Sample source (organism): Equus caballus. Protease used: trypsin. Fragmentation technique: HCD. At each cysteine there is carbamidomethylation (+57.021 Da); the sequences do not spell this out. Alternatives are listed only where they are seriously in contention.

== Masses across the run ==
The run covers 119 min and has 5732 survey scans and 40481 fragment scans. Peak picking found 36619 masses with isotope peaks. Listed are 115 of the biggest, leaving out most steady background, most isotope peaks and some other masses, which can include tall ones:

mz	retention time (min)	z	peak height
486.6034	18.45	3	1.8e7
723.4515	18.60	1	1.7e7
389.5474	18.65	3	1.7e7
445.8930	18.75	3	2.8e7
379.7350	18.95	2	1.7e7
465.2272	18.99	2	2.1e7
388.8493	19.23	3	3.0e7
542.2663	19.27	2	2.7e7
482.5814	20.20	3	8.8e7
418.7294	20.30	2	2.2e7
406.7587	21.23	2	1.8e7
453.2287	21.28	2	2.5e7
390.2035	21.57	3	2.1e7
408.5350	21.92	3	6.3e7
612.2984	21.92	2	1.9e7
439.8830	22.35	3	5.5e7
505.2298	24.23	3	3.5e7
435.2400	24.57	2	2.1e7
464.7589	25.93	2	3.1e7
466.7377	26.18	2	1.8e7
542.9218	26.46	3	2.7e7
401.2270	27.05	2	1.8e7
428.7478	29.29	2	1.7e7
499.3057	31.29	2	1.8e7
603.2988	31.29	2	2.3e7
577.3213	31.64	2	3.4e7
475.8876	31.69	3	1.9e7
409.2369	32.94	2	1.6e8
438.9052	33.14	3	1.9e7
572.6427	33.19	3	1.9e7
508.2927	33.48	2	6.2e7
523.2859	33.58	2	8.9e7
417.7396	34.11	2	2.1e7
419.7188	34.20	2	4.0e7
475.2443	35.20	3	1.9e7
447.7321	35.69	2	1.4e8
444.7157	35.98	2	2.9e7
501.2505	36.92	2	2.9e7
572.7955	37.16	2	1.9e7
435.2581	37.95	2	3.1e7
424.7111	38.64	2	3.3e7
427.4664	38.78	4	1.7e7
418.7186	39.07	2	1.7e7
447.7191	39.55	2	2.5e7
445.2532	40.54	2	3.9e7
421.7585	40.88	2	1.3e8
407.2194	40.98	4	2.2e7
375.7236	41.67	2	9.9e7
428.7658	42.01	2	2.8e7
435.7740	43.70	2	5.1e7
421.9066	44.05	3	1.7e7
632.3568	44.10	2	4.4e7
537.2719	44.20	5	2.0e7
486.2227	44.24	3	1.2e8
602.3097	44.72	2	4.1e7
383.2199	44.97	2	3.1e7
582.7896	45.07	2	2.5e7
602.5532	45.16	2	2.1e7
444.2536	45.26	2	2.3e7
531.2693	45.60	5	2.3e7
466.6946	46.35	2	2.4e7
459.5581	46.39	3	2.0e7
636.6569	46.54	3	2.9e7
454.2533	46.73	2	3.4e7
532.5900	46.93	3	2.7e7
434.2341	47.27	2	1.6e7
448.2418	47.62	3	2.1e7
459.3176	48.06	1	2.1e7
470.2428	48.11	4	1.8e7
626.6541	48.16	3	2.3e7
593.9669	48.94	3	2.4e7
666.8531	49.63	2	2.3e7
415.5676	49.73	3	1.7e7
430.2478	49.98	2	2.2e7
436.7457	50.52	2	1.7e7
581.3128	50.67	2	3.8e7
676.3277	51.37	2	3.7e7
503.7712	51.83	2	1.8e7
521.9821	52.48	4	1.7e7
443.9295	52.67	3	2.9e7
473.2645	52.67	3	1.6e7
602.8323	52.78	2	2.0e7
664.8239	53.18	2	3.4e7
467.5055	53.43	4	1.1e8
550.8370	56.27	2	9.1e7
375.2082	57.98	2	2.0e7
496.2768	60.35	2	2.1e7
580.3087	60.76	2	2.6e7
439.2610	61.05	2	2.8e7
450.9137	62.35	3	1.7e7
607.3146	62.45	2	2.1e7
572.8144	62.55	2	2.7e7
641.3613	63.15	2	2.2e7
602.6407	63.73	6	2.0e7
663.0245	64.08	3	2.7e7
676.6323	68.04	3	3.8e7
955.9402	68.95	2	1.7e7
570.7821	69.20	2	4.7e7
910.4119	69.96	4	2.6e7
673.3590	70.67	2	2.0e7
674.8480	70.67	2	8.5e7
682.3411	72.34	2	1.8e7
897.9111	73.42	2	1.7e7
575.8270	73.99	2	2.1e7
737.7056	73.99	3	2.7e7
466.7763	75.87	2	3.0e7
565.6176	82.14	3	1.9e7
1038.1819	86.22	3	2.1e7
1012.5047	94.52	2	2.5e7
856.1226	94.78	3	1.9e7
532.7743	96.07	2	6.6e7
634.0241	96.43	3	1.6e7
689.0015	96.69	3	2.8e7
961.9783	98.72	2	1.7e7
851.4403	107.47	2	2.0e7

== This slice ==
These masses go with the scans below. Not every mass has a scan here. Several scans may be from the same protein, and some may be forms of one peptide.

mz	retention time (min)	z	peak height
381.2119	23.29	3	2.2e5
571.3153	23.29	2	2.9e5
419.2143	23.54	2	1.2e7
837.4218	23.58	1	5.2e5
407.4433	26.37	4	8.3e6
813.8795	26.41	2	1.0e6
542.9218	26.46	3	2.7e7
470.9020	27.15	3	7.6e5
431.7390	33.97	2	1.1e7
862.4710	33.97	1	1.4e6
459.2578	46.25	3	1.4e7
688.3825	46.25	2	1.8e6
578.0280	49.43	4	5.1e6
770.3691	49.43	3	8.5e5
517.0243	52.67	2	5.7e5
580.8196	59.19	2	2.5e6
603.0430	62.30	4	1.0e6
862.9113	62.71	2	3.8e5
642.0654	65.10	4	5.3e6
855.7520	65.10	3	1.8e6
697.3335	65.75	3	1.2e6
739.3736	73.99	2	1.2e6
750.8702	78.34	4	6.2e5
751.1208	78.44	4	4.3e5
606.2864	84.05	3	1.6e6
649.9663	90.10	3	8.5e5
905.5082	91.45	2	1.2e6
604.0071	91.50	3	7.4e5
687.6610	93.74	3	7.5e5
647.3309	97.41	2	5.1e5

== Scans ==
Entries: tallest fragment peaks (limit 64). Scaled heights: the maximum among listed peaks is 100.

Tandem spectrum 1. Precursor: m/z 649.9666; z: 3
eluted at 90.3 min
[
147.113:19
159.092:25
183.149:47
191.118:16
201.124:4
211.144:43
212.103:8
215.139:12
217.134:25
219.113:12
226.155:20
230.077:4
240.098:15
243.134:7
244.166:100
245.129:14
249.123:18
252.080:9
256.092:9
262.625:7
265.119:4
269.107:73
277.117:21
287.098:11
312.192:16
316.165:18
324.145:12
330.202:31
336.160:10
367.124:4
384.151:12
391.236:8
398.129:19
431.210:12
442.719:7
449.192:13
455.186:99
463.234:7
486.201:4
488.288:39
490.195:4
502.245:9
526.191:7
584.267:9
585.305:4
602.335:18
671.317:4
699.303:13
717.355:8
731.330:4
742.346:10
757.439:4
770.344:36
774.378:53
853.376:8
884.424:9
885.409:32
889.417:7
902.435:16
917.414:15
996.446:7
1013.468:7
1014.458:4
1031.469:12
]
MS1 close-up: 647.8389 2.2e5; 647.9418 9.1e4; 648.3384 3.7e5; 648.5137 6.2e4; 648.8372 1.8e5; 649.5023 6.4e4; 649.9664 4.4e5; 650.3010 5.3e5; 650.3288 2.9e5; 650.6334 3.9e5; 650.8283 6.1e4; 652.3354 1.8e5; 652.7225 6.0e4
Candidate peptides:
1) MHWPFAFEQGDNPFPK: 0.99
From: Aldo-keto reductase family 1 member A1 (AKR1A1, K9K2L1)
Peak labels:
147.113,y1
244.166,y2
391.236,y3
488.288,y4
602.335,y5
717.355,y6
774.378,y7
902.435,y8
269.107,b2
455.186,b3
699.303,b5
770.344,b6
917.414,b7
226.155,y2-H2O
585.305,y5-NH3
884.424,y8-H2O
885.409,y8-NH3
442.719,y8-H2O(2+)
1013.468,y9-H2O
1014.458,y9-NH3
671.317,a5
742.346,a6
889.417,a7
191.118,internal FA-CO
212.103,internal NP
217.134,internal PF-CO
219.113,internal FA
230.077,internal DN
245.129,internal PF
249.123,internal FE-CO
277.117,internal FE
287.098,internal GDN
316.165,internal PFA
324.145,internal HW
384.151,internal GDNP
431.210,internal WPF
463.234,internal PFAF
502.245,internal WPFA
159.092,immonium W

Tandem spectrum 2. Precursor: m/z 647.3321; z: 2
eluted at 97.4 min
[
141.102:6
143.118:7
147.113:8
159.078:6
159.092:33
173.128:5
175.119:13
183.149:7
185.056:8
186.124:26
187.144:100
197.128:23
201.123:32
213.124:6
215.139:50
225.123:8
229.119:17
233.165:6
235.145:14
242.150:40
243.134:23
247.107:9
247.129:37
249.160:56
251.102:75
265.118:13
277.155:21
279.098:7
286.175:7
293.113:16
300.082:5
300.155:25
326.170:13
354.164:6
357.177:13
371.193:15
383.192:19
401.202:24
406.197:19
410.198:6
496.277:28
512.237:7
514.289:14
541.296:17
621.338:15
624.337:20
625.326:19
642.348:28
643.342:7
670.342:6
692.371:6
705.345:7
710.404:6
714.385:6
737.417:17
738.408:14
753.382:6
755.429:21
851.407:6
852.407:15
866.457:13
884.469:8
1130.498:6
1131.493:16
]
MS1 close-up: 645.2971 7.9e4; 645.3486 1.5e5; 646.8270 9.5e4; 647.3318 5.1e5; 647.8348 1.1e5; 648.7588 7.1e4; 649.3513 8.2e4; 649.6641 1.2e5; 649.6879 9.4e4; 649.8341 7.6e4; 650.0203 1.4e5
Candidate peptides:
1) TLADLQLEYLD: 0.99
From: Aldo-keto reductase family 1 member A1 (AKR1A1, K9K2L1)
Peak labels:
247.129,y2
410.198,y3
215.139,b2
286.175,b3
401.202,b4
514.289,b5
642.348,b6
755.429,b7
884.469,b8
229.119,y2-H2O
197.128,b2-H2O
383.192,b4-H2O
496.277,b5-H2O
624.337,b6-H2O
625.326,b6-NH3
737.417,b7-H2O
738.408,b7-NH3
866.457,b8-H2O
187.144,a2
225.123,internal LE-H2O
242.150,internal LQ
243.134,internal LE
249.160,internal YL-CO
265.118,internal EY-CO
277.155,internal YL
293.113,internal EY
300.155,internal LAD
357.177,internal DLQ
371.193,internal QLE
406.197,internal LEY

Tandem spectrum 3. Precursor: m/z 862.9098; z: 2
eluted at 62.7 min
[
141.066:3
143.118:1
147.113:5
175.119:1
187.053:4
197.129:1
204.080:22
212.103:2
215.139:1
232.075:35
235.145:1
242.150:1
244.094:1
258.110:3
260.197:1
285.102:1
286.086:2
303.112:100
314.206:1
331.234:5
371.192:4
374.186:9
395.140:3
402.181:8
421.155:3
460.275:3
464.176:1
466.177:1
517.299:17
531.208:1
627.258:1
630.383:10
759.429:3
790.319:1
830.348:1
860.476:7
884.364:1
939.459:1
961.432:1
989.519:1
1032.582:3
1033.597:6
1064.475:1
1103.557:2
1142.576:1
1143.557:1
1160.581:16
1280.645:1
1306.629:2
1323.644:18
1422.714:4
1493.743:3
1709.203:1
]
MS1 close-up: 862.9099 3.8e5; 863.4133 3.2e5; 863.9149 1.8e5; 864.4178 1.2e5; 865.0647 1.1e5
Candidate peptides:
1) CAAVYGNETEIGEALK: 0.99
From: Aldo-keto reductase family 1 member A1 (AKR1A1, K9K2L1)
Peak labels:
147.113,y1
260.197,y2
331.234,y3
460.275,y4
517.299,y5
630.383,y6
759.429,y7
860.476,y8
989.519,y9
1103.557,y10
1160.581,y11
1323.644,y12
1422.714,y13
1493.743,y14
232.075,b2
303.112,b3
402.181,b4
314.206,y3-NH3
1142.576,y11-H2O
1143.557,y11-NH3
1306.629,y12-NH3
285.102,b3-H2O
204.080,a2
374.186,a4
242.150,internal AAV
244.094,internal NE
258.110,internal GEA
371.192,internal IGEA
464.176,internal YGNE

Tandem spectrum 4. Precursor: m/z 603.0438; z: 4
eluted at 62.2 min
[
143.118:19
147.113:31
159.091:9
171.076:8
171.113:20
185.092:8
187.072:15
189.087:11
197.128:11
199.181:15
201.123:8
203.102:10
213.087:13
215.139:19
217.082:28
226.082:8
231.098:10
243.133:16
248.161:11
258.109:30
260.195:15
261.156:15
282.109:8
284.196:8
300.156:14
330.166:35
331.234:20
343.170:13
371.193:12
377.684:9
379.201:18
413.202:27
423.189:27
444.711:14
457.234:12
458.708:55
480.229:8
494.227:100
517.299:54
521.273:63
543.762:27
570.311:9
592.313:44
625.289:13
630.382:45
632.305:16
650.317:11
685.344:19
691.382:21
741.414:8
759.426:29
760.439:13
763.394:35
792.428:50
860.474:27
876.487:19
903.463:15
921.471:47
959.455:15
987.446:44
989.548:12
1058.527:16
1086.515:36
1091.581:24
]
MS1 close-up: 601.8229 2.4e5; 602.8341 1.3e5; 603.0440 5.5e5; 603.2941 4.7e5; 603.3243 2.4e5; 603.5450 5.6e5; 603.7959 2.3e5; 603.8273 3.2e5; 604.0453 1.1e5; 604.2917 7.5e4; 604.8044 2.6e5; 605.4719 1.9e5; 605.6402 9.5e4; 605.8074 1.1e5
Compared with scan 3, this peptide measures about 684.34 Da heavier. Shared peaks include that scan's y1, y2, y3, y5, y6, y7 and y8. Shifted by that mass: scan 3's b3 to 987.446 (b8 here), b4 to 1086.515 (b9 here).
Candidate peptides:
1) YRHIDCAAVYGNETEIGEALK: 0.99
From: Aldo-keto reductase family 1 member A1 (AKR1A1, K9K2L1)
Peak labels:
147.113,y1
260.195,y2
331.234,y3
517.299,y5
630.382,y6
759.426,y7
860.474,y8
457.234,b3
570.311,b4
685.344,b5
423.189,b6(2+)
458.708,b7(2+)
987.446,b8
494.227,b8(2+)
1086.515,b9
543.762,b9(2+)
625.289,b10(2+)
741.414,y7-H2O
959.455,a8
1058.527,a9
143.118,internal AV-CO
171.113,internal AV
187.072,internal GE
203.102,internal ET-CO
213.087,internal ET-H2O
215.139,internal EI-CO
231.098,internal ET
243.133,internal EI
258.109,internal GEA
300.156,internal EIG
371.193,internal IGEA

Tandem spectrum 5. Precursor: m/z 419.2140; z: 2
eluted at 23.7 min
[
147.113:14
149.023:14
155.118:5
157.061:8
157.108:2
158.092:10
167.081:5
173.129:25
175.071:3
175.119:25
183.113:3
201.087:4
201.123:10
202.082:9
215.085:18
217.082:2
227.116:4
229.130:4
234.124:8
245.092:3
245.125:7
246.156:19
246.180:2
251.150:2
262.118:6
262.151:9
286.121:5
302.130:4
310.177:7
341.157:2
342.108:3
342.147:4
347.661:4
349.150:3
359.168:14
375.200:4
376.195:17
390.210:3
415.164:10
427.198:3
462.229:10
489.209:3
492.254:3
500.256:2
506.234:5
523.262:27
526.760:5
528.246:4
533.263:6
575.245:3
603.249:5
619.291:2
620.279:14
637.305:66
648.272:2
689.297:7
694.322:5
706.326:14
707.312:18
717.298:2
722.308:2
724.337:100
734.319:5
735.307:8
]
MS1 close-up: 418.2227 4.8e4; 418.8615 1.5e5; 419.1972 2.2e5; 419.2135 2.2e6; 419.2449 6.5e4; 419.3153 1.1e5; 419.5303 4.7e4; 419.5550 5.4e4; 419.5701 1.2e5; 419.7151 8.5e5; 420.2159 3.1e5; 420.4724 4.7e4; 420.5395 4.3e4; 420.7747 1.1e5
Candidate peptides:
1) LSNFNSR: 0.99
From: Aldo-keto reductase family 1 member A1 (AKR1A1, K9K2L1)
Peak labels:
175.119,y1
262.151,y2
376.195,y3
523.262,y4
637.305,y5
724.337,y6
201.123,b2
157.108,y1-H2O
158.092,y1-NH3
245.125,y2-NH3
359.168,y3-NH3
506.234,y4-NH3
619.291,y5-H2O
620.279,y5-NH3
706.326,y6-H2O
707.312,y6-NH3
183.113,b2-H2O
173.129,a2
202.082,internal SN
234.124,internal NF-CO
262.118,internal NF
349.150,internal SNF

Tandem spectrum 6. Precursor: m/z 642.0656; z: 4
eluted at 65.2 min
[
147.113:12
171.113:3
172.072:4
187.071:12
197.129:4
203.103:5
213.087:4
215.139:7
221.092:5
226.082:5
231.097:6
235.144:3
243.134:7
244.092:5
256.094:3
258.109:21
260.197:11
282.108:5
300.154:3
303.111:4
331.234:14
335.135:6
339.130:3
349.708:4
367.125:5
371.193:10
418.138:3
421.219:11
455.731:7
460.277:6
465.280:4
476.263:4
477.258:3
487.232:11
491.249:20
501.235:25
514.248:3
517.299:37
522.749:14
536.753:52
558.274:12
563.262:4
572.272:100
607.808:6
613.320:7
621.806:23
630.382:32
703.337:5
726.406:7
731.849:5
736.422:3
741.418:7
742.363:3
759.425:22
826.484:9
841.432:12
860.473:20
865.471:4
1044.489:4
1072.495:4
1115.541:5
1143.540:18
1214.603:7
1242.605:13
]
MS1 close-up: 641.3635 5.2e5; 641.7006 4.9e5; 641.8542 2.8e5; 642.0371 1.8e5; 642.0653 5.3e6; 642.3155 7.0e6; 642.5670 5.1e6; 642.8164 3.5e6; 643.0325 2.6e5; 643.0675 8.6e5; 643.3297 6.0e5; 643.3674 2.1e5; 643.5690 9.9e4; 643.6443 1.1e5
Relative to scan 4, the neutral mass is about 156.09 Da heavier. Recurring here: scan 4's y1, y2, y3, y5, y6, y7 and y8. Moved by the same mass, divided by the ion's charge: scan 4's b3 to 613.320 (b5 here), b4 to 726.406 (b6 here), b5 to 841.432 (b7 here), b6(2+) to 501.235 (b8(2+) here), b7(2+) to 536.753 (b9(2+) here).
Candidate peptides:
1) VGYRHIDCAAVYGNETEIGEALK: 0.99
From: Aldo-keto reductase family 1 member A1 (AKR1A1, K9K2L1)
Peak labels:
147.113,y1
260.197,y2
331.234,y3
460.277,y4
517.299,y5
630.382,y6
759.425,y7
860.473,y8
476.263,b4
613.320,b5
726.406,b6
841.432,b7
421.219,b7(2+)
501.235,b8(2+)
1072.495,b9
536.753,b9(2+)
1143.540,b10
572.272,b10(2+)
1242.605,b11
621.806,b11(2+)
703.337,b12(2+)
731.849,b13(2+)
741.418,y7-H2O
563.262,b10-H2O(2+)
1044.489,b19-H2O(2+)
1115.541,a10
1214.603,a11
171.113,internal AV
172.072,internal GN
187.071,internal GE
203.103,internal ET-CO
213.087,internal ET-H2O
215.139,internal EI-CO
221.092,internal GY
226.082,internal NE-H2O
231.097,internal ET
243.134,internal EI
244.092,internal NE
258.109,internal GEA
300.154,internal EIG
303.111,internal CAA
335.135,internal YGN
371.193,internal IGEA
418.138,internal DCAA

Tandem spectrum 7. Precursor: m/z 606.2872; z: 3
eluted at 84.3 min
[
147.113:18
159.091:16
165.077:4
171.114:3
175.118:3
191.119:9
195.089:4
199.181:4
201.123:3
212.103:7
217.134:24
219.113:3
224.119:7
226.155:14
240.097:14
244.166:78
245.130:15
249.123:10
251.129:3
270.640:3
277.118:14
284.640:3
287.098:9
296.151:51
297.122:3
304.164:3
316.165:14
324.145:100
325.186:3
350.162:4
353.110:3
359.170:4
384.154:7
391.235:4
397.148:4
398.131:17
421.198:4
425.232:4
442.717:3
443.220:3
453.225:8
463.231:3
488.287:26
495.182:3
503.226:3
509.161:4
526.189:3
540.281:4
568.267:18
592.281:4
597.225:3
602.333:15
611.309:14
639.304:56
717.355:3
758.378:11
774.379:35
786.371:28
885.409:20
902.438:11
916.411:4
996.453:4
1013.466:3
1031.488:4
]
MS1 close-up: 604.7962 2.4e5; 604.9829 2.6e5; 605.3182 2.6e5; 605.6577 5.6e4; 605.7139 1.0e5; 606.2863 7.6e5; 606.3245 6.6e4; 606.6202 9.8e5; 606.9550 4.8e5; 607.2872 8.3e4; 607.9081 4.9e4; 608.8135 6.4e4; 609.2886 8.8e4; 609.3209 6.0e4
Against scan 1, this peptide measures about 131.04 Da lighter. Recurring here: scan 1's y1, y2, y3, y4, y5, y6, y7 and y8. Moved by the same mass: scan 1's b3 to 324.145 (b2 here), b5 to 568.267 (b4 here), b6 to 639.304 (b5 here), b7 to 786.371 (b6 here).
Candidate peptides:
1) HWPFAFEQGDNPFPK: 0.99
From: Aldo-keto reductase family 1 member A1 (AKR1A1, K9K2L1)
Peak labels:
147.113,y1
244.166,y2
391.235,y3
488.287,y4
602.333,y5
717.355,y6
774.379,y7
902.438,y8
1031.488,y9
324.145,b2
421.198,b3
568.267,b4
284.640,b4(2+)
639.304,b5
786.371,b6
226.155,y2-H2O
885.409,y8-NH3
442.717,y8-H2O(2+)
1013.466,y9-H2O
296.151,a2
611.309,a5
758.378,a6
191.119,internal FA-CO
212.103,internal NP
217.134,internal PF-CO
219.113,internal FA
245.130,internal PF
249.123,internal FE-CO
277.118,internal FE
287.098,internal GDN
316.165,internal PFA
359.170,internal NPF
384.154,internal GDNP
463.231,internal PFAF
592.281,internal PFAFE
159.091,immonium W
443.220,y8-H2O(2+) M+1

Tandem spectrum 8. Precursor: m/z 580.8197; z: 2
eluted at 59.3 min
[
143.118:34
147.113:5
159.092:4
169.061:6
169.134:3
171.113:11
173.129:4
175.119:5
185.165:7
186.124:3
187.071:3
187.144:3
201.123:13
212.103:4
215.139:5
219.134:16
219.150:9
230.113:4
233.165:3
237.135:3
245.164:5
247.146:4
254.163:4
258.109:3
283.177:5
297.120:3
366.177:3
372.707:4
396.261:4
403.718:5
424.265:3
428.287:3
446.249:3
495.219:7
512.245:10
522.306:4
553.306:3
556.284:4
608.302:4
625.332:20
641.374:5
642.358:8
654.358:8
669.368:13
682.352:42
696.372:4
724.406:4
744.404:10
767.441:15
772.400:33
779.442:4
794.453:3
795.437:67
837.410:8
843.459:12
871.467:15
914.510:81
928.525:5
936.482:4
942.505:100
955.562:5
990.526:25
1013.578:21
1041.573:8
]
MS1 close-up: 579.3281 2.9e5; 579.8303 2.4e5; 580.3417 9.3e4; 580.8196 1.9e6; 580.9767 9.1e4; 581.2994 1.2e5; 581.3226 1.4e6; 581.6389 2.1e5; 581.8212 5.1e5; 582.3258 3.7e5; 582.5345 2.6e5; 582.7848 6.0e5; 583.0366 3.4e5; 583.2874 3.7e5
Candidate peptides:
1) AVPREELFVT: 0.99
From: Aldo-keto reductase family 1 member A1 (AKR1A1, K9K2L1)
Peak labels:
219.134,y2
990.526,y8
171.113,b2
424.265,b4
553.306,b5
682.352,b6
795.437,b7
942.505,b8
1041.573,b9
201.123,y2-H2O
143.118,a2
654.358,a6
767.441,a7
914.510,a8
1013.578,a9
219.150,internal FV-CO
247.146,internal FV
254.163,internal PR
512.245,internal PREE
625.332,internal PREEL
772.400,internal PREELF

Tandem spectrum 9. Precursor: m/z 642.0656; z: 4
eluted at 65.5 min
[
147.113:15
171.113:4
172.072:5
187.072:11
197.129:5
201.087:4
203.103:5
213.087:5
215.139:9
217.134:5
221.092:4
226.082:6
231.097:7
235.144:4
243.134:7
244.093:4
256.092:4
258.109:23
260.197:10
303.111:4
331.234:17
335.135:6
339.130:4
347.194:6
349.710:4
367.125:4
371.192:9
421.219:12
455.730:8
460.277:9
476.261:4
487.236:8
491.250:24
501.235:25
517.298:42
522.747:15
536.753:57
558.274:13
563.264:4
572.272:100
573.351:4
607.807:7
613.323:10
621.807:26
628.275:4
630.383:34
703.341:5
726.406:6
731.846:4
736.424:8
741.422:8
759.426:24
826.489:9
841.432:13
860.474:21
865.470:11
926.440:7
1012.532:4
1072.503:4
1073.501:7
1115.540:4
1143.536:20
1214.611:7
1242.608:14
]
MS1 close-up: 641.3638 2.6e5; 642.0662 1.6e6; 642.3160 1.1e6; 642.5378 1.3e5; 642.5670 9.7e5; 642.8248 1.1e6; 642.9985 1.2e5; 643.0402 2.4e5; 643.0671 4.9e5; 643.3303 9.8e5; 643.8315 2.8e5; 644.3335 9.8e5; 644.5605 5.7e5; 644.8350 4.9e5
Same precursor as scan 6 and at about the same time. Shared peaks include scan 6's y1, y2, y3, y4, y5, y6, y7 and y8.
Candidate peptides:
1) VGYRHIDCAAVYGNETEIGEALK: 0.99
From: Aldo-keto reductase family 1 member A1 (AKR1A1, K9K2L1)
Peak labels:
147.113,y1
260.197,y2
331.234,y3
460.277,y4
517.298,y5
630.383,y6
759.426,y7
860.474,y8
476.261,b4
613.323,b5
726.406,b6
841.432,b7
421.219,b7(2+)
501.235,b8(2+)
1072.503,b9
536.753,b9(2+)
1143.536,b10
572.272,b10(2+)
1242.608,b11
621.807,b11(2+)
703.341,b12(2+)
731.846,b13(2+)
563.264,b10-H2O(2+)
1115.540,a10
1214.611,a11
171.113,internal AV
172.072,internal GN
187.072,internal GE
201.087,internal EA
203.103,internal ET-CO
213.087,internal ET-H2O
215.139,internal EI-CO
221.092,internal GY
226.082,internal NE-H2O
231.097,internal ET
243.134,internal EI
244.093,internal NE
258.109,internal GEA
303.111,internal CAA
335.135,internal YGN
371.192,internal IGEA

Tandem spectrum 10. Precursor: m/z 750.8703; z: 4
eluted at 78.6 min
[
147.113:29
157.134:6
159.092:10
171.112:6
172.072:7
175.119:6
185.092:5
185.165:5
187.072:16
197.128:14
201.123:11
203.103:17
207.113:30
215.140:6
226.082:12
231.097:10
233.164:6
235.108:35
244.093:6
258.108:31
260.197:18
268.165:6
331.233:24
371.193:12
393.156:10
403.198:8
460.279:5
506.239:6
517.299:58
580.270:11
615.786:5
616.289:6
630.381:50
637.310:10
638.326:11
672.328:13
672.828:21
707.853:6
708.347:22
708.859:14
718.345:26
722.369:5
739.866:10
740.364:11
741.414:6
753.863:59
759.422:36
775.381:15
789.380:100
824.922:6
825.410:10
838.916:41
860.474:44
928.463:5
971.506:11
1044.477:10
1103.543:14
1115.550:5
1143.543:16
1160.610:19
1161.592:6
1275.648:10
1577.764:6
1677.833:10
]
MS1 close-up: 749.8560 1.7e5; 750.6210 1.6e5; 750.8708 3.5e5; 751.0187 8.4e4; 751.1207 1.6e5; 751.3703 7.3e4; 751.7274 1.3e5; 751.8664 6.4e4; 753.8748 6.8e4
Candidate peptides:
1) YALSVGYRHIDCAAVYGNETEIGEALK via the M+1 peak: 0.99
From: Aldo-keto reductase family 1 member A1 (AKR1A1, K9K2L1)
Peak labels:
147.113,y1
260.197,y2
331.233,y3
460.279,y4
517.299,y5
630.381,y6
759.422,y7
860.474,y8
1103.543,y10
235.108,b2
1160.610,b10
1275.648,b11
638.326,b11(2+)
718.345,b12(2+)
753.863,b13(2+)
1577.764,b14
789.380,b14(2+)
838.916,b15(2+)
741.414,y7-H2O
971.506,y9-H2O
1143.543,y11-NH3
207.113,a2
171.112,internal AV
172.072,internal GN
187.072,internal GE
201.123,internal LS
203.103,internal ET-CO
226.082,internal NE-H2O
231.097,internal ET
244.093,internal NE
258.108,internal GEA
371.193,internal IGEA

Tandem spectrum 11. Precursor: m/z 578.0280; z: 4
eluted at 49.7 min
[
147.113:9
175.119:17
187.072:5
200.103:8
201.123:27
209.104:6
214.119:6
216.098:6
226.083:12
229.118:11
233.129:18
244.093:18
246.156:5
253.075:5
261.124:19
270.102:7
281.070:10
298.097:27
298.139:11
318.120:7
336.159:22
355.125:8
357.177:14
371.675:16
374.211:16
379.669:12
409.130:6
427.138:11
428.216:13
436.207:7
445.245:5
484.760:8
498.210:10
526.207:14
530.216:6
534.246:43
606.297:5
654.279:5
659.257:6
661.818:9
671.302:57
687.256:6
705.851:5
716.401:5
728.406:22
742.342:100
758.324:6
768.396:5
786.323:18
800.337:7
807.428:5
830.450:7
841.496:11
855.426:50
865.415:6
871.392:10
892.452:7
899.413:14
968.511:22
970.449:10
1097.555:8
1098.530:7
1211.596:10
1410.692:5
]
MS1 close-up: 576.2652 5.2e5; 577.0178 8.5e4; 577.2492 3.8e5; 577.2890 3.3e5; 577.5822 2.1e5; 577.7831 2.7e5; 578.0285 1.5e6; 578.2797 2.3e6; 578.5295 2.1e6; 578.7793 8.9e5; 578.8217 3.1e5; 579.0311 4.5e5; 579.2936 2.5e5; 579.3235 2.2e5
Candidate peptides:
1) VECHPYLAQNELIAHCQAR: 0.99
From: Aldo-keto reductase family 1 member A1 (AKR1A1, K9K2L1)
Peak labels:
175.119,y1
246.156,y2
374.211,y3
534.246,y4
671.302,y5
336.159,y5(2+)
742.342,y6
371.675,y6(2+)
855.426,y7
428.216,y7(2+)
968.511,y8
484.760,y8(2+)
1097.555,y9
1211.596,y10
606.297,y10(2+)
1410.692,y12
705.851,y12(2+)
892.452,y15(2+)
229.118,b2
526.207,b4
786.323,b6
899.413,b7
970.449,b8
654.279,y5-NH3
661.818,y11-NH3(2+)
201.123,a2
498.210,a4
200.103,internal AQ
209.104,internal AH
216.098,internal NE-CO
226.083,internal NE-H2O
233.129,internal PY-CO
244.093,internal NE
261.124,internal PY
270.102,internal CH-CO
298.097,internal CH
357.177,internal NEL
409.130,internal ECH-H2O
427.138,internal ECH
445.245,internal PYLA

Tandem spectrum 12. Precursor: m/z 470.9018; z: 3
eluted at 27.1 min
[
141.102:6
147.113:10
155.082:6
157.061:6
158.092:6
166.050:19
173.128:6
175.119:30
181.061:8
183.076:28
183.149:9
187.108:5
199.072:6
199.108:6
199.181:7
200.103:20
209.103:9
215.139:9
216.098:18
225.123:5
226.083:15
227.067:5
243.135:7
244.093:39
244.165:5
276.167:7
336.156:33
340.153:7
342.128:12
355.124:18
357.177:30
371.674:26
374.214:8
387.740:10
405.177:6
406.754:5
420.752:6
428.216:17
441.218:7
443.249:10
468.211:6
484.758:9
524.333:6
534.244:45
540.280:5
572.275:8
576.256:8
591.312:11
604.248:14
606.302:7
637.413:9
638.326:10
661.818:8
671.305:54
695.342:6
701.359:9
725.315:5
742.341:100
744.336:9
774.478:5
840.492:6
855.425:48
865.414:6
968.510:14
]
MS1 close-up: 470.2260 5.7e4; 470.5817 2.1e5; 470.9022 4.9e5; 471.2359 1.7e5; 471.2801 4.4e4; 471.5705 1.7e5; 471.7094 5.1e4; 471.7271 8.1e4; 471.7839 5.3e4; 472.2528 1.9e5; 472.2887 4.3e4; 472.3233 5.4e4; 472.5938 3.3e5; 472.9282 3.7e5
Compared with scan 11, the neutral mass is about 898.40 Da lighter. The peaks in common include that scan's y5(2+), y6, y6(2+), y7, y7(2+), y8, y8(2+) and y10(2+).
Candidate peptides:
1) AQNELIAHCQAR: 0.99
From: Aldo-keto reductase family 1 member A1 (AKR1A1, K9K2L1)
Peak labels:
175.119,y1
374.214,y3
534.244,y4
671.305,y5
336.156,y5(2+)
742.341,y6
371.674,y6(2+)
855.425,y7
428.216,y7(2+)
968.510,y8
484.758,y8(2+)
606.302,y10(2+)
200.103,b2
158.092,y1-NH3
725.315,y6-NH3
540.280,y9-H2O(2+)
661.818,y11-NH3(2+)
183.076,b2-NH3
209.103,internal AH
215.139,internal EL-CO
216.098,internal NE-CO
225.123,internal EL-H2O
226.083,internal NE-H2O
243.135,internal EL
244.093,internal NE
357.177,internal NEL

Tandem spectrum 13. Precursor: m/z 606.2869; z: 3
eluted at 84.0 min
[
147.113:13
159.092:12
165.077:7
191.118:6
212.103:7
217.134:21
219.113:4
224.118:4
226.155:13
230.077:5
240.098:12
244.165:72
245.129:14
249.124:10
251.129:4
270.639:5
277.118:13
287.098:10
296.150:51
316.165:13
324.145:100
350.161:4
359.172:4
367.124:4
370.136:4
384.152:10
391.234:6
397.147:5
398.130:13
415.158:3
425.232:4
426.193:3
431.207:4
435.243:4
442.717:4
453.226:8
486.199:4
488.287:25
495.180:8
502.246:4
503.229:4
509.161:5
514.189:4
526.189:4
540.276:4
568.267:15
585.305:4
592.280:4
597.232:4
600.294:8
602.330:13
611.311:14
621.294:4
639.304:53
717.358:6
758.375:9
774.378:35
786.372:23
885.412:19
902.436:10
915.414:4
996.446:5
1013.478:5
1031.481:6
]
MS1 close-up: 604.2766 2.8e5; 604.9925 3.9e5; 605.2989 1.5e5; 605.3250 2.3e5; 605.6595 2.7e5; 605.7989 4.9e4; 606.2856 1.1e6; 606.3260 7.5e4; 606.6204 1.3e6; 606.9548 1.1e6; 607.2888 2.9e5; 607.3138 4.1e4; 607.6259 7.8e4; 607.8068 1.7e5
The same precursor as scan 7 and at about the same time. The peaks in common include that scan's y2, y3, y4, y5, y6, y7, y8 and y9.
Candidate peptides:
1) HWPFAFEQGDNPFPK: 0.99
From: Aldo-keto reductase family 1 member A1 (AKR1A1, K9K2L1)
Peak labels:
147.113,y1
244.165,y2
391.234,y3
488.287,y4
602.330,y5
717.358,y6
774.378,y7
902.436,y8
1031.481,y9
324.145,b2
568.267,b4
639.304,b5
786.372,b6
915.414,b7
226.155,y2-H2O
585.305,y5-NH3
885.412,y8-NH3
442.717,y8-H2O(2+)
1013.478,y9-H2O
621.294,b5-H2O
296.150,a2
540.276,a4
611.311,a5
758.375,a6
191.118,internal FA-CO
212.103,internal NP
217.134,internal PF-CO
219.113,internal FA
230.077,internal DN
245.129,internal PF
249.124,internal FE-CO
277.118,internal FE
287.098,internal GDN
316.165,internal PFA
359.172,internal NPF
384.152,internal GDNP
415.158,internal QGDN
431.207,internal WPF
502.246,internal WPFA
592.280,internal PFAFE
159.092,immonium W

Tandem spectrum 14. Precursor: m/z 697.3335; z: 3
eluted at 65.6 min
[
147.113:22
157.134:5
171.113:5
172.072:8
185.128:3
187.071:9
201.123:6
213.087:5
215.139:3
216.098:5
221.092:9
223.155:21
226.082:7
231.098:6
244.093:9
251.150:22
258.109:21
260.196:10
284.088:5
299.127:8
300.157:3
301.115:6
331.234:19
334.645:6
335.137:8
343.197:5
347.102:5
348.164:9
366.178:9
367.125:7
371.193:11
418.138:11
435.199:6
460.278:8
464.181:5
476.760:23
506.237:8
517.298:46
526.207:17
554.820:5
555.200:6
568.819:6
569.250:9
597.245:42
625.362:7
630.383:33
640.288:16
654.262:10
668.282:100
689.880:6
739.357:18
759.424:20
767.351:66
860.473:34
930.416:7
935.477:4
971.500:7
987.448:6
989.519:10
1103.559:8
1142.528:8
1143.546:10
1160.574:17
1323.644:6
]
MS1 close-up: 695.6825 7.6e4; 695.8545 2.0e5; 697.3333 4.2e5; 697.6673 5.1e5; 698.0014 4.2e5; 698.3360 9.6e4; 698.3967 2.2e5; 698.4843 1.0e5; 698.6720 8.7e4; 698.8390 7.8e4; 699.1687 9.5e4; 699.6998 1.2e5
Relative to scan 4, the neutral mass is about 319.17 Da lighter. Shared peaks include scan 4's y1, y2, y3, y5, y6, y7 and y8. Shifted by that mass, divided by the ion's charge: that scan's b4 to 251.150 (b2 here), b5 to 366.178 (b3 here), b7(2+) to 299.127 (b5(2+) here), b8 to 668.282 (b6 here), b8(2+) to 334.645 (b6(2+) here).
Candidate peptides:
1) HIDCAAVYGNETEIGEALK: 0.99
From: Aldo-keto reductase family 1 member A1 (AKR1A1, K9K2L1)
Peak labels:
147.113,y1
260.196,y2
331.234,y3
460.278,y4
517.298,y5
630.383,y6
759.424,y7
860.473,y8
989.519,y9
1103.559,y10
1160.574,y11
1323.644,y12
251.150,b2
366.178,b3
526.207,b4
597.245,b5
299.127,b5(2+)
668.282,b6
334.645,b6(2+)
767.351,b7
930.416,b8
971.500,y9-H2O
1143.546,y11-NH3
348.164,b3-H2O
223.155,a2
569.250,a5
640.288,a6
739.357,a7
157.134,internal AL-CO
171.113,internal AV
172.072,internal GN
185.128,internal AL
187.071,internal GE
213.087,internal ET-H2O
216.098,internal NE-CO
221.092,internal YG
226.082,internal NE-H2O
231.098,internal ET
244.093,internal NE
258.109,internal GEA
300.157,internal EIG
301.115,internal GNE
335.137,internal YGN
347.102,internal DCA
371.193,internal IGEA
418.138,internal DCAA
464.181,internal YGNE

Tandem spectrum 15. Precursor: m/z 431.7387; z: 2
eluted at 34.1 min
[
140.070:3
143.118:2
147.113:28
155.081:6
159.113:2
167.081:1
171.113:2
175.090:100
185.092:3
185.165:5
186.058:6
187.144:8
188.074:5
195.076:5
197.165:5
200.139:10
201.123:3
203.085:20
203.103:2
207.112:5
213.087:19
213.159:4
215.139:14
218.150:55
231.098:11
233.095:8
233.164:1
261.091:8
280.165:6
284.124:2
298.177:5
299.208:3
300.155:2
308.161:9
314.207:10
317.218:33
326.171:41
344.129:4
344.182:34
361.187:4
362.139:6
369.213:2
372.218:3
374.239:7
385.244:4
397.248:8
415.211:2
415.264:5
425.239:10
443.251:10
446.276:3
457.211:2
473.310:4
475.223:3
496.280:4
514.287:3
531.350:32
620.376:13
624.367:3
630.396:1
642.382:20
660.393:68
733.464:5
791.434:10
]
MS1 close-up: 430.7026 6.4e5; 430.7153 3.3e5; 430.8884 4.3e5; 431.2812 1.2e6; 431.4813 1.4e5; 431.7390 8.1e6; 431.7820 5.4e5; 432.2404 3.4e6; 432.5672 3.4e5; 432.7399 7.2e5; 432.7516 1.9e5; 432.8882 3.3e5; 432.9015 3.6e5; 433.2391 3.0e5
Candidate peptides:
1) AMETLVAK: 0.99
From: Aldo-keto reductase family 1 member A1 (AKR1A1, K9K2L1)
Peak labels:
147.113,y1
218.150,y2
317.218,y3
531.350,y5
660.393,y6
791.434,y7
203.085,b2
200.139,y2-H2O
201.123,y2-NH3
299.208,y3-H2O
642.382,y6-H2O
175.090,a2
143.118,internal VA-CO
171.113,internal VA
185.165,internal LV-CO
187.144,internal TL-CO
203.103,internal ET-CO
213.087,internal ET-H2O
213.159,internal LV
215.139,internal TL
231.098,internal ET
233.095,internal ME-CO
261.091,internal ME
314.207,internal TLV
326.171,internal ETL-H2O
344.129,internal MET-H2O
344.182,internal ETL
362.139,internal MET
385.244,internal TLVA
443.251,internal ETLV
475.223,internal METL

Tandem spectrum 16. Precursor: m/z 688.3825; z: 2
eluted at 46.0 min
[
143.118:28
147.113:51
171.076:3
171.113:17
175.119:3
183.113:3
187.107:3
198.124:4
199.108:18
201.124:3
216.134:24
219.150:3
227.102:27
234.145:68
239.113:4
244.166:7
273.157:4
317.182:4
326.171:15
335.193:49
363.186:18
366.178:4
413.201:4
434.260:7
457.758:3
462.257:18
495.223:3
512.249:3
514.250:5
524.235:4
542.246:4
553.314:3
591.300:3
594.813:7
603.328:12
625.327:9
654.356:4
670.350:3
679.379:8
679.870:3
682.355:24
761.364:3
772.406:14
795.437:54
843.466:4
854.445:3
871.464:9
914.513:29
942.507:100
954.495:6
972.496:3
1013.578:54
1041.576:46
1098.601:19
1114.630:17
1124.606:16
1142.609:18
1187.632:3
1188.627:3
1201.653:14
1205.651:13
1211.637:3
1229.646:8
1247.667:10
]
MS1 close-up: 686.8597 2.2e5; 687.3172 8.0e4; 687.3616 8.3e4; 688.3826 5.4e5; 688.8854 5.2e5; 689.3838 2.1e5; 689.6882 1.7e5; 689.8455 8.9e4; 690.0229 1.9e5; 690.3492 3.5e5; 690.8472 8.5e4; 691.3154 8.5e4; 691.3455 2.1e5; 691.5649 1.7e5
Against scan 8, this peptide measures about 215.13 Da heavier. Shared peaks include scan 8's b2, b5, b6, b7, b8 and b9. Shifted by that mass: scan 8's y2 to 434.260 (y4 here), y8 to 1205.651 (y10 here).
Candidate peptides:
1) AVPREELFVTSK: 0.99
From: Aldo-keto reductase family 1 member A1 (AKR1A1, K9K2L1)
Peak labels:
147.113,y1
234.145,y2
335.193,y3
434.260,y4
1205.651,y10
603.328,y10(2+)
171.113,b2
553.314,b5
682.355,b6
795.437,b7
942.507,b8
1041.576,b9
1142.609,b10
1229.646,b11
216.134,y2-H2O
317.182,y3-H2O
1187.632,y10-H2O
1188.627,y10-NH3
594.813,y10-NH3(2+)
1124.606,b10-H2O
1211.637,b11-H2O
143.118,a2
654.356,a6
914.513,a8
1013.578,a9
1114.630,a10
1201.653,a11
679.379,p-H2O(2+)
679.870,p-NH3(2+)
183.113,internal VT-H2O
201.124,internal VT
512.249,internal PREE
625.327,internal PREEL

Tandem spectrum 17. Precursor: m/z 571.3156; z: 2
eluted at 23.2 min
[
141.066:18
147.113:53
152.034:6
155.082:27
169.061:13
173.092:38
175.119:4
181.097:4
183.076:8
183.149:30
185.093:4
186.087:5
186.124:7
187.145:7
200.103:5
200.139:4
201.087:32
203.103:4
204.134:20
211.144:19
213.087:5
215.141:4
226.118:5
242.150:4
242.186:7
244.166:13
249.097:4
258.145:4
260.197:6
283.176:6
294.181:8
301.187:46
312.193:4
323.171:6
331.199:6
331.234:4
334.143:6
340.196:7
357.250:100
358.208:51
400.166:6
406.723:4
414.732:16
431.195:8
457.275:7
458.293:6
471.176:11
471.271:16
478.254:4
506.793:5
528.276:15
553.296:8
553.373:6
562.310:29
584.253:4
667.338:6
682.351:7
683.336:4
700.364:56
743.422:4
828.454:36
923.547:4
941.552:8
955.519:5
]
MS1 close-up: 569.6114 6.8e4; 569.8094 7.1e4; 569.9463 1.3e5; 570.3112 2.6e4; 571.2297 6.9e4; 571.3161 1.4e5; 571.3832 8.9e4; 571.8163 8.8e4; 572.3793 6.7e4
Candidate peptides:
1) EALKENVGPGK: 0.99
From: Aldo-keto reductase family 1 member A1 (AKR1A1, K9K2L1)
Peak labels:
147.113,y1
204.134,y2
301.187,y3
358.208,y4
457.275,y5
700.364,y7
828.454,y8
414.732,y8(2+)
941.552,y9
471.271,y9(2+)
506.793,y10(2+)
201.087,b2
186.124,y2-H2O
283.176,y3-H2O
340.196,y4-H2O
682.351,y7-H2O
683.336,y7-NH3
183.076,b2-H2O
553.296,b5-H2O
667.338,b6-H2O
173.092,a2
562.310,p-H2O(2+)
155.082,internal GP
242.186,internal LK
258.145,internal KE

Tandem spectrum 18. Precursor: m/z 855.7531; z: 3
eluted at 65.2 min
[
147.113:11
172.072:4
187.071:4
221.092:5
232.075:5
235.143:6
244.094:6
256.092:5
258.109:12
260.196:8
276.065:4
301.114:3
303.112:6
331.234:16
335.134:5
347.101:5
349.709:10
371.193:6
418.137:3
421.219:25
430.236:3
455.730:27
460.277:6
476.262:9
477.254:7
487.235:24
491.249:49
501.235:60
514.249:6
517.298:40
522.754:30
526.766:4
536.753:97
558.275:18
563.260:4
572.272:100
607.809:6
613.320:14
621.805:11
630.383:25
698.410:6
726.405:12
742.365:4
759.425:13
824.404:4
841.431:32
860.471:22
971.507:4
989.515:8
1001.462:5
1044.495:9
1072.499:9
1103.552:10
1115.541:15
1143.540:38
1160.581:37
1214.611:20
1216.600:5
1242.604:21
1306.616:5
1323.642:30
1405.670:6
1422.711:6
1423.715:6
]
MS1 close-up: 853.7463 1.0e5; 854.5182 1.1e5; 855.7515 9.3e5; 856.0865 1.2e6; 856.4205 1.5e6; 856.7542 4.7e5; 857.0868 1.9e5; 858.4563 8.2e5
The same neutral mass as scan 6, in a different charge state and at about the same time. Shared peaks include scan 6's y1, y2, y3, y4, y5, y6, y7 and y8.
Candidate peptides:
1) VGYRHIDCAAVYGNETEIGEALK: 0.99
From: Aldo-keto reductase family 1 member A1 (AKR1A1, K9K2L1)
Peak labels:
147.113,y1
260.196,y2
331.234,y3
460.277,y4
517.298,y5
630.383,y6
759.425,y7
860.471,y8
989.515,y9
1103.552,y10
1160.581,y11
1323.642,y12
1422.711,y13
476.262,b4
613.320,b5
726.405,b6
841.431,b7
421.219,b7(2+)
1001.462,b8
501.235,b8(2+)
1072.499,b9
536.753,b9(2+)
1143.540,b10
572.272,b10(2+)
1242.604,b11
621.805,b11(2+)
1405.670,b12
971.507,y9-H2O
1306.616,y12-NH3
824.404,b7-NH3
698.410,a6
1115.541,a10
1214.611,a11
172.072,internal GN
187.071,internal GE
221.092,internal GY
232.075,internal CA
244.094,internal NE
258.109,internal GEA
276.065,internal DC
301.114,internal GNE
303.112,internal CAA
335.134,internal YGN
347.101,internal DCA
371.193,internal IGEA
418.137,internal DCAA
514.249,internal GYRH
1423.715,y13 M+1

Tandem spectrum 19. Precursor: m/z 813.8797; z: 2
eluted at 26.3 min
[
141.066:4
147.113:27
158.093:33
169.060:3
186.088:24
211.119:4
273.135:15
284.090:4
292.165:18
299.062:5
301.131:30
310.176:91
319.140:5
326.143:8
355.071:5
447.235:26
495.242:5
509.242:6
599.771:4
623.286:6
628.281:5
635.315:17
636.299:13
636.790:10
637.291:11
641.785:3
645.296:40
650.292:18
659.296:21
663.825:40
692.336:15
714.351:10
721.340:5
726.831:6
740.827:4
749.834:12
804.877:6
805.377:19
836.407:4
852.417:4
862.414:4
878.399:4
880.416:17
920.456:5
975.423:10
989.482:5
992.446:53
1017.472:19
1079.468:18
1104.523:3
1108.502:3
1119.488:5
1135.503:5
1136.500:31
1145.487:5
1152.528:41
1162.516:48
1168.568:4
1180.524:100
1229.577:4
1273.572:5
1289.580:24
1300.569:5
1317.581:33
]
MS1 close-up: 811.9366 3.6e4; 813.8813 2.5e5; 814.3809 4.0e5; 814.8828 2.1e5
Candidate peptides:
1) NADGTVRYDSTHYK: 0.99
From: Aldo-keto reductase family 1 member A1 (AKR1A1, K9K2L1)
Peak labels:
147.113,y1
310.176,y2
447.235,y3
635.315,y5
1168.568,y9
663.825,y11(2+)
721.340,y12(2+)
186.088,b2
714.351,b7
992.446,b9
1079.468,b10
1180.524,b11
1317.581,b12
659.296,b12(2+)
740.827,b13(2+)
292.165,y2-H2O
169.060,b2-NH3
284.090,b3-NH3
975.423,b9-NH3
1162.516,b11-H2O
650.292,b12-H2O(2+)
158.093,a2
1152.528,a11
1289.580,a12
804.877,p-H2O(2+)
273.135,internal HY-CO
301.131,internal HY

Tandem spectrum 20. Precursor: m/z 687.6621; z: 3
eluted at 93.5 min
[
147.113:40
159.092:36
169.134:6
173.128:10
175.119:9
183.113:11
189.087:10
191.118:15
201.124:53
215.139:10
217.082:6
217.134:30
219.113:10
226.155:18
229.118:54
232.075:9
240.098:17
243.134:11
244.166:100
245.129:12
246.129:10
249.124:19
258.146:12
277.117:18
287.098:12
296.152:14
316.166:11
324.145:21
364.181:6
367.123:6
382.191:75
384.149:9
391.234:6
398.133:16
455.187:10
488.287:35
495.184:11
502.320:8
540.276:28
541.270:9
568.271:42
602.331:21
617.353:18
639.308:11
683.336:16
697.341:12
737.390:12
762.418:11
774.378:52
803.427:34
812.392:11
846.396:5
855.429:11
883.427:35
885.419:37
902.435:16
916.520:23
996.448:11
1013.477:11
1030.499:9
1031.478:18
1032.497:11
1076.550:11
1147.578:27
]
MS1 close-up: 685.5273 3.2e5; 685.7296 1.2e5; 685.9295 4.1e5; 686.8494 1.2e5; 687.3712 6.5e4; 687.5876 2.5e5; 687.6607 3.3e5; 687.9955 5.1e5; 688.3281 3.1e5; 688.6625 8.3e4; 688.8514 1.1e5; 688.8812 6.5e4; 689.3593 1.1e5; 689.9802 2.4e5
Relative to scan 1, the neutral mass is about 113.09 Da heavier. The peaks in common include scan 1's y1, y2, y3, y4, y5, y7 and y8. Shifted by that mass: scan 1's b2 to 382.191 (b3 here), b3 to 568.271 (b4 here), b5 to 812.392 (b6 here), b6 to 883.427 (b7 here), b7 to 1030.499 (b8 here).
Candidate peptides:
1) LMHWPFAFEQGDNPFPK: 0.99
From: Aldo-keto reductase family 1 member A1 (AKR1A1, K9K2L1)
Peak labels:
147.113,y1
244.166,y2
391.234,y3
488.287,y4
602.331,y5
774.378,y7
902.435,y8
1031.478,y9
245.129,b2
382.191,b3
568.271,b4
812.392,b6
883.427,b7
1030.499,b8
226.155,y2-H2O
1013.477,y9-H2O
364.181,b3-H2O
217.134,a2
540.276,a4
855.429,a7
191.118,internal FA-CO
219.113,internal FA
249.124,internal FE-CO
277.117,internal FE
287.098,internal GDN
296.152,internal HW-CO
316.166,internal PFA
324.145,internal HW
384.149,internal GDNP
455.187,internal MHW
159.092,immonium W

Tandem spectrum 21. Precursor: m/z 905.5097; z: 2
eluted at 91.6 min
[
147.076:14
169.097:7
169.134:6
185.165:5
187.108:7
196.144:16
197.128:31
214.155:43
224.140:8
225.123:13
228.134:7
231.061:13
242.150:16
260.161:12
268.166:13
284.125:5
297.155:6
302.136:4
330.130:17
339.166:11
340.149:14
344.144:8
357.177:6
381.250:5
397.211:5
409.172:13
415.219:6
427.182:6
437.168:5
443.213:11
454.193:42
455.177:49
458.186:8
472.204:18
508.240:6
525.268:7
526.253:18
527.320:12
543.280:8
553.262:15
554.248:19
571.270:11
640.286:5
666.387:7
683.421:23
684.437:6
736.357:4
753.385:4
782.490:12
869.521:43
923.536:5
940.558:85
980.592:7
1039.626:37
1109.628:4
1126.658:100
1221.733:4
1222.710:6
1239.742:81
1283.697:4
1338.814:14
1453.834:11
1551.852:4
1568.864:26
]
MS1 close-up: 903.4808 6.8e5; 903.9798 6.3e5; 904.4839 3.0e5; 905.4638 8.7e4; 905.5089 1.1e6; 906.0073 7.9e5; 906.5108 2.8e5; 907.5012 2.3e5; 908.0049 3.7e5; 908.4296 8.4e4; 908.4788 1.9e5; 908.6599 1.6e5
Candidate peptides:
1) QIDDVLSVASVRPAVLQ: 0.99
From: Aldo-keto reductase family 1 member A1 (AKR1A1, K9K2L1)
Peak labels:
147.076,y1
260.161,y2
527.320,y5
683.421,y6
782.490,y7
869.521,y8
940.558,y9
1039.626,y10
1126.658,y11
1239.742,y12
1338.814,y13
1453.834,y14
1568.864,y15
242.150,b2
357.177,b3
472.204,b4
571.270,b5
1283.697,b12
666.387,y6-NH3
923.536,y9-NH3
1109.628,y11-NH3
1221.733,y12-H2O
1222.710,y12-NH3
1551.852,y15-NH3
224.140,b2-H2O
225.123,b2-NH3
339.166,b3-H2O
340.149,b3-NH3
454.193,b4-H2O
455.177,b4-NH3
553.262,b5-H2O
554.248,b5-NH3
753.385,b7-H2O
214.155,a2
543.280,a5
169.097,internal PA
187.108,internal SV
231.061,internal DD
268.166,internal PAV
330.130,internal DDV
344.144,internal IDD
381.250,internal PAVL
415.219,internal DVLS
443.213,internal IDDV

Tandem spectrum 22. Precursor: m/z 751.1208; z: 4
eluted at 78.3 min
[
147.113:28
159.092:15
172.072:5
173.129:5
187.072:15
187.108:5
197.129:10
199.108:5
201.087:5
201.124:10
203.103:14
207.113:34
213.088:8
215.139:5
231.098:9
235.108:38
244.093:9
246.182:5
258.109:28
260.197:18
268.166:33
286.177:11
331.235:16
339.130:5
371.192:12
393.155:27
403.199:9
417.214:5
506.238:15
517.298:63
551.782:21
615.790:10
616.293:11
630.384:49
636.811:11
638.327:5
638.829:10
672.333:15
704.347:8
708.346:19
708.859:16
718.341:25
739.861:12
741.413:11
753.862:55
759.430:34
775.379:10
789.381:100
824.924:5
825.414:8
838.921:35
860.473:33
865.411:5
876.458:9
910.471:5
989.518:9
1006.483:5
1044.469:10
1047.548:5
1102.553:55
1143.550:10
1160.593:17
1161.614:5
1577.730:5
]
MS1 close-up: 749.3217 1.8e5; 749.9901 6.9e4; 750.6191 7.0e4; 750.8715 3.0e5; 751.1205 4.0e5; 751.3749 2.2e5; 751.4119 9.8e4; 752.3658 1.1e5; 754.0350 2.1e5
Candidate peptides:
1) YALSVGYRHIDCAAVYGNETEIGEALK via the M+2 peak: 0.99
From: Aldo-keto reductase family 1 member A1 (AKR1A1, K9K2L1)
Peak labels:
147.113,y1
260.197,y2
331.235,y3
517.298,y5
630.384,y6
759.430,y7
860.473,y8
989.518,y9
1160.593,y11
235.108,b2
910.471,b8
1047.548,b9
638.327,b11(2+)
718.341,b12(2+)
753.862,b13(2+)
789.381,b14(2+)
838.921,b15(2+)
741.413,y7-H2O
1143.550,y11-NH3
417.214,b4-H2O
207.113,a2
172.072,internal GN
173.129,internal LS-CO
187.072,internal GE
187.108,internal SV
201.087,internal EA
201.124,internal LS
203.103,internal ET-CO
213.088,internal ET-H2O
231.098,internal ET
244.093,internal NE
258.109,internal GEA
371.192,internal IGEA
638.829,b11(2+) M+1

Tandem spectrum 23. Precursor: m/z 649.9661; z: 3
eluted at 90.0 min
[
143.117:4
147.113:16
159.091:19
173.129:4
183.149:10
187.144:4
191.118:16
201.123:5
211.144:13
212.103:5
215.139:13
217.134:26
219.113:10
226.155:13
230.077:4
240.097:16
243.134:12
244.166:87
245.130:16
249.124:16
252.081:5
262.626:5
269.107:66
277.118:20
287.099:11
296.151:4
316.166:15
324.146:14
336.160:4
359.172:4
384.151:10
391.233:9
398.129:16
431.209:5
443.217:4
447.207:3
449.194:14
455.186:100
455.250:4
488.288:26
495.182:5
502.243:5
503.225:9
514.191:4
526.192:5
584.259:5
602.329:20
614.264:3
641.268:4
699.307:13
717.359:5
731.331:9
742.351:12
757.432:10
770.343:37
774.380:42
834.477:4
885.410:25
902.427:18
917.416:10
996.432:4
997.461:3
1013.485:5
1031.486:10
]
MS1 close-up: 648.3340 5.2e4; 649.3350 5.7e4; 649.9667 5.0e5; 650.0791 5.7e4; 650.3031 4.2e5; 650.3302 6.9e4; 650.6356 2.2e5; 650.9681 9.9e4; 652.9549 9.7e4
The same precursor as scan 1 and at about the same time. The peaks in common include that scan's y1, y2, y3, y4, y5, y6, y7 and y8.
Candidate peptides:
1) MHWPFAFEQGDNPFPK: 0.99
From: Aldo-keto reductase family 1 member A1 (AKR1A1, K9K2L1)
Peak labels:
147.113,y1
244.166,y2
391.233,y3
488.288,y4
602.329,y5
717.359,y6
774.380,y7
902.427,y8
1031.486,y9
269.107,b2
455.186,b3
699.307,b5
770.343,b6
917.416,b7
226.155,y2-H2O
885.410,y8-NH3
742.351,a6
191.118,internal FA-CO
212.103,internal NP
217.134,internal PF-CO
219.113,internal FA
230.077,internal DN
245.130,internal PF
249.124,internal FE-CO
277.118,internal FE
287.099,internal GDN
296.151,internal HW-CO
316.166,internal PFA
324.146,internal HW
359.172,internal NPF
384.151,internal GDNP
431.209,internal WPF
502.243,internal WPFA
159.091,immonium W

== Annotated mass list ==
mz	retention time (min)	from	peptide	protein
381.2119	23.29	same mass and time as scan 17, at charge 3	EALKENVGPGK	AKR1A1
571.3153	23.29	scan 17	EALKENVGPGK	AKR1A1
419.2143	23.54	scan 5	LSNFNSR	AKR1A1
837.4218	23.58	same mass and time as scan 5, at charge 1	LSNFNSR	AKR1A1
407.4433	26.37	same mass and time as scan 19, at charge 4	NADGTVRYDSTHYK	AKR1A1
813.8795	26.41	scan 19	NADGTVRYDSTHYK	AKR1A1
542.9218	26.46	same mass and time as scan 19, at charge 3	NADGTVRYDSTHYK	AKR1A1
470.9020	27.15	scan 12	AQNELIAHCQAR	AKR1A1
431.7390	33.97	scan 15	AMETLVAK	AKR1A1
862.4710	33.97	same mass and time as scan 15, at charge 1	AMETLVAK	AKR1A1
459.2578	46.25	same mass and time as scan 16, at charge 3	AVPREELFVTSK	AKR1A1
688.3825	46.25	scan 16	AVPREELFVTSK	AKR1A1
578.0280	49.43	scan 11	VECHPYLAQNELIAHCQAR	AKR1A1
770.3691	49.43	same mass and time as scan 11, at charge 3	VECHPYLAQNELIAHCQAR	AKR1A1
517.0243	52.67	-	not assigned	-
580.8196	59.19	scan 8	AVPREELFVT	AKR1A1
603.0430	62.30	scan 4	YRHIDCAAVYGNETEIGEALK	AKR1A1
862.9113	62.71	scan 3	CAAVYGNETEIGEALK	AKR1A1
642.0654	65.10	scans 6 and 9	VGYRHIDCAAVYGNETEIGEALK	AKR1A1
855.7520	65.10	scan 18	VGYRHIDCAAVYGNETEIGEALK	AKR1A1
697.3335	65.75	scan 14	HIDCAAVYGNETEIGEALK	AKR1A1
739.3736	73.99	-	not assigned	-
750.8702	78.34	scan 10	YALSVGYRHIDCAAVYGNETEIGEALK via the M+1 peak	AKR1A1
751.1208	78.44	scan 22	YALSVGYRHIDCAAVYGNETEIGEALK via the M+2 peak	AKR1A1
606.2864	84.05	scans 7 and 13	HWPFAFEQGDNPFPK	AKR1A1
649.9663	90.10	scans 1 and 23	MHWPFAFEQGDNPFPK	AKR1A1
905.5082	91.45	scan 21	QIDDVLSVASVRPAVLQ	AKR1A1
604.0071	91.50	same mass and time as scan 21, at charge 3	QIDDVLSVASVRPAVLQ	AKR1A1
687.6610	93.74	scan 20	LMHWPFAFEQGDNPFPK	AKR1A1
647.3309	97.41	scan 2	TLADLQLEYLD	AKR1A1

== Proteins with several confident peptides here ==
- Scans 1, 2, 3, 4, 5, 6, 7, 8, 9, 10, 11, 12, 13, 14, 15, 16, 17, 18, 19, 20, 21, 22 and 23: 18 peptides of Aldo-keto reductase family 1 member A1 (AKR1A1, K9K2L1). These scans cover residues 34-79, 97-107, 110-140, 145-152 and 160-202 of its 324 residues.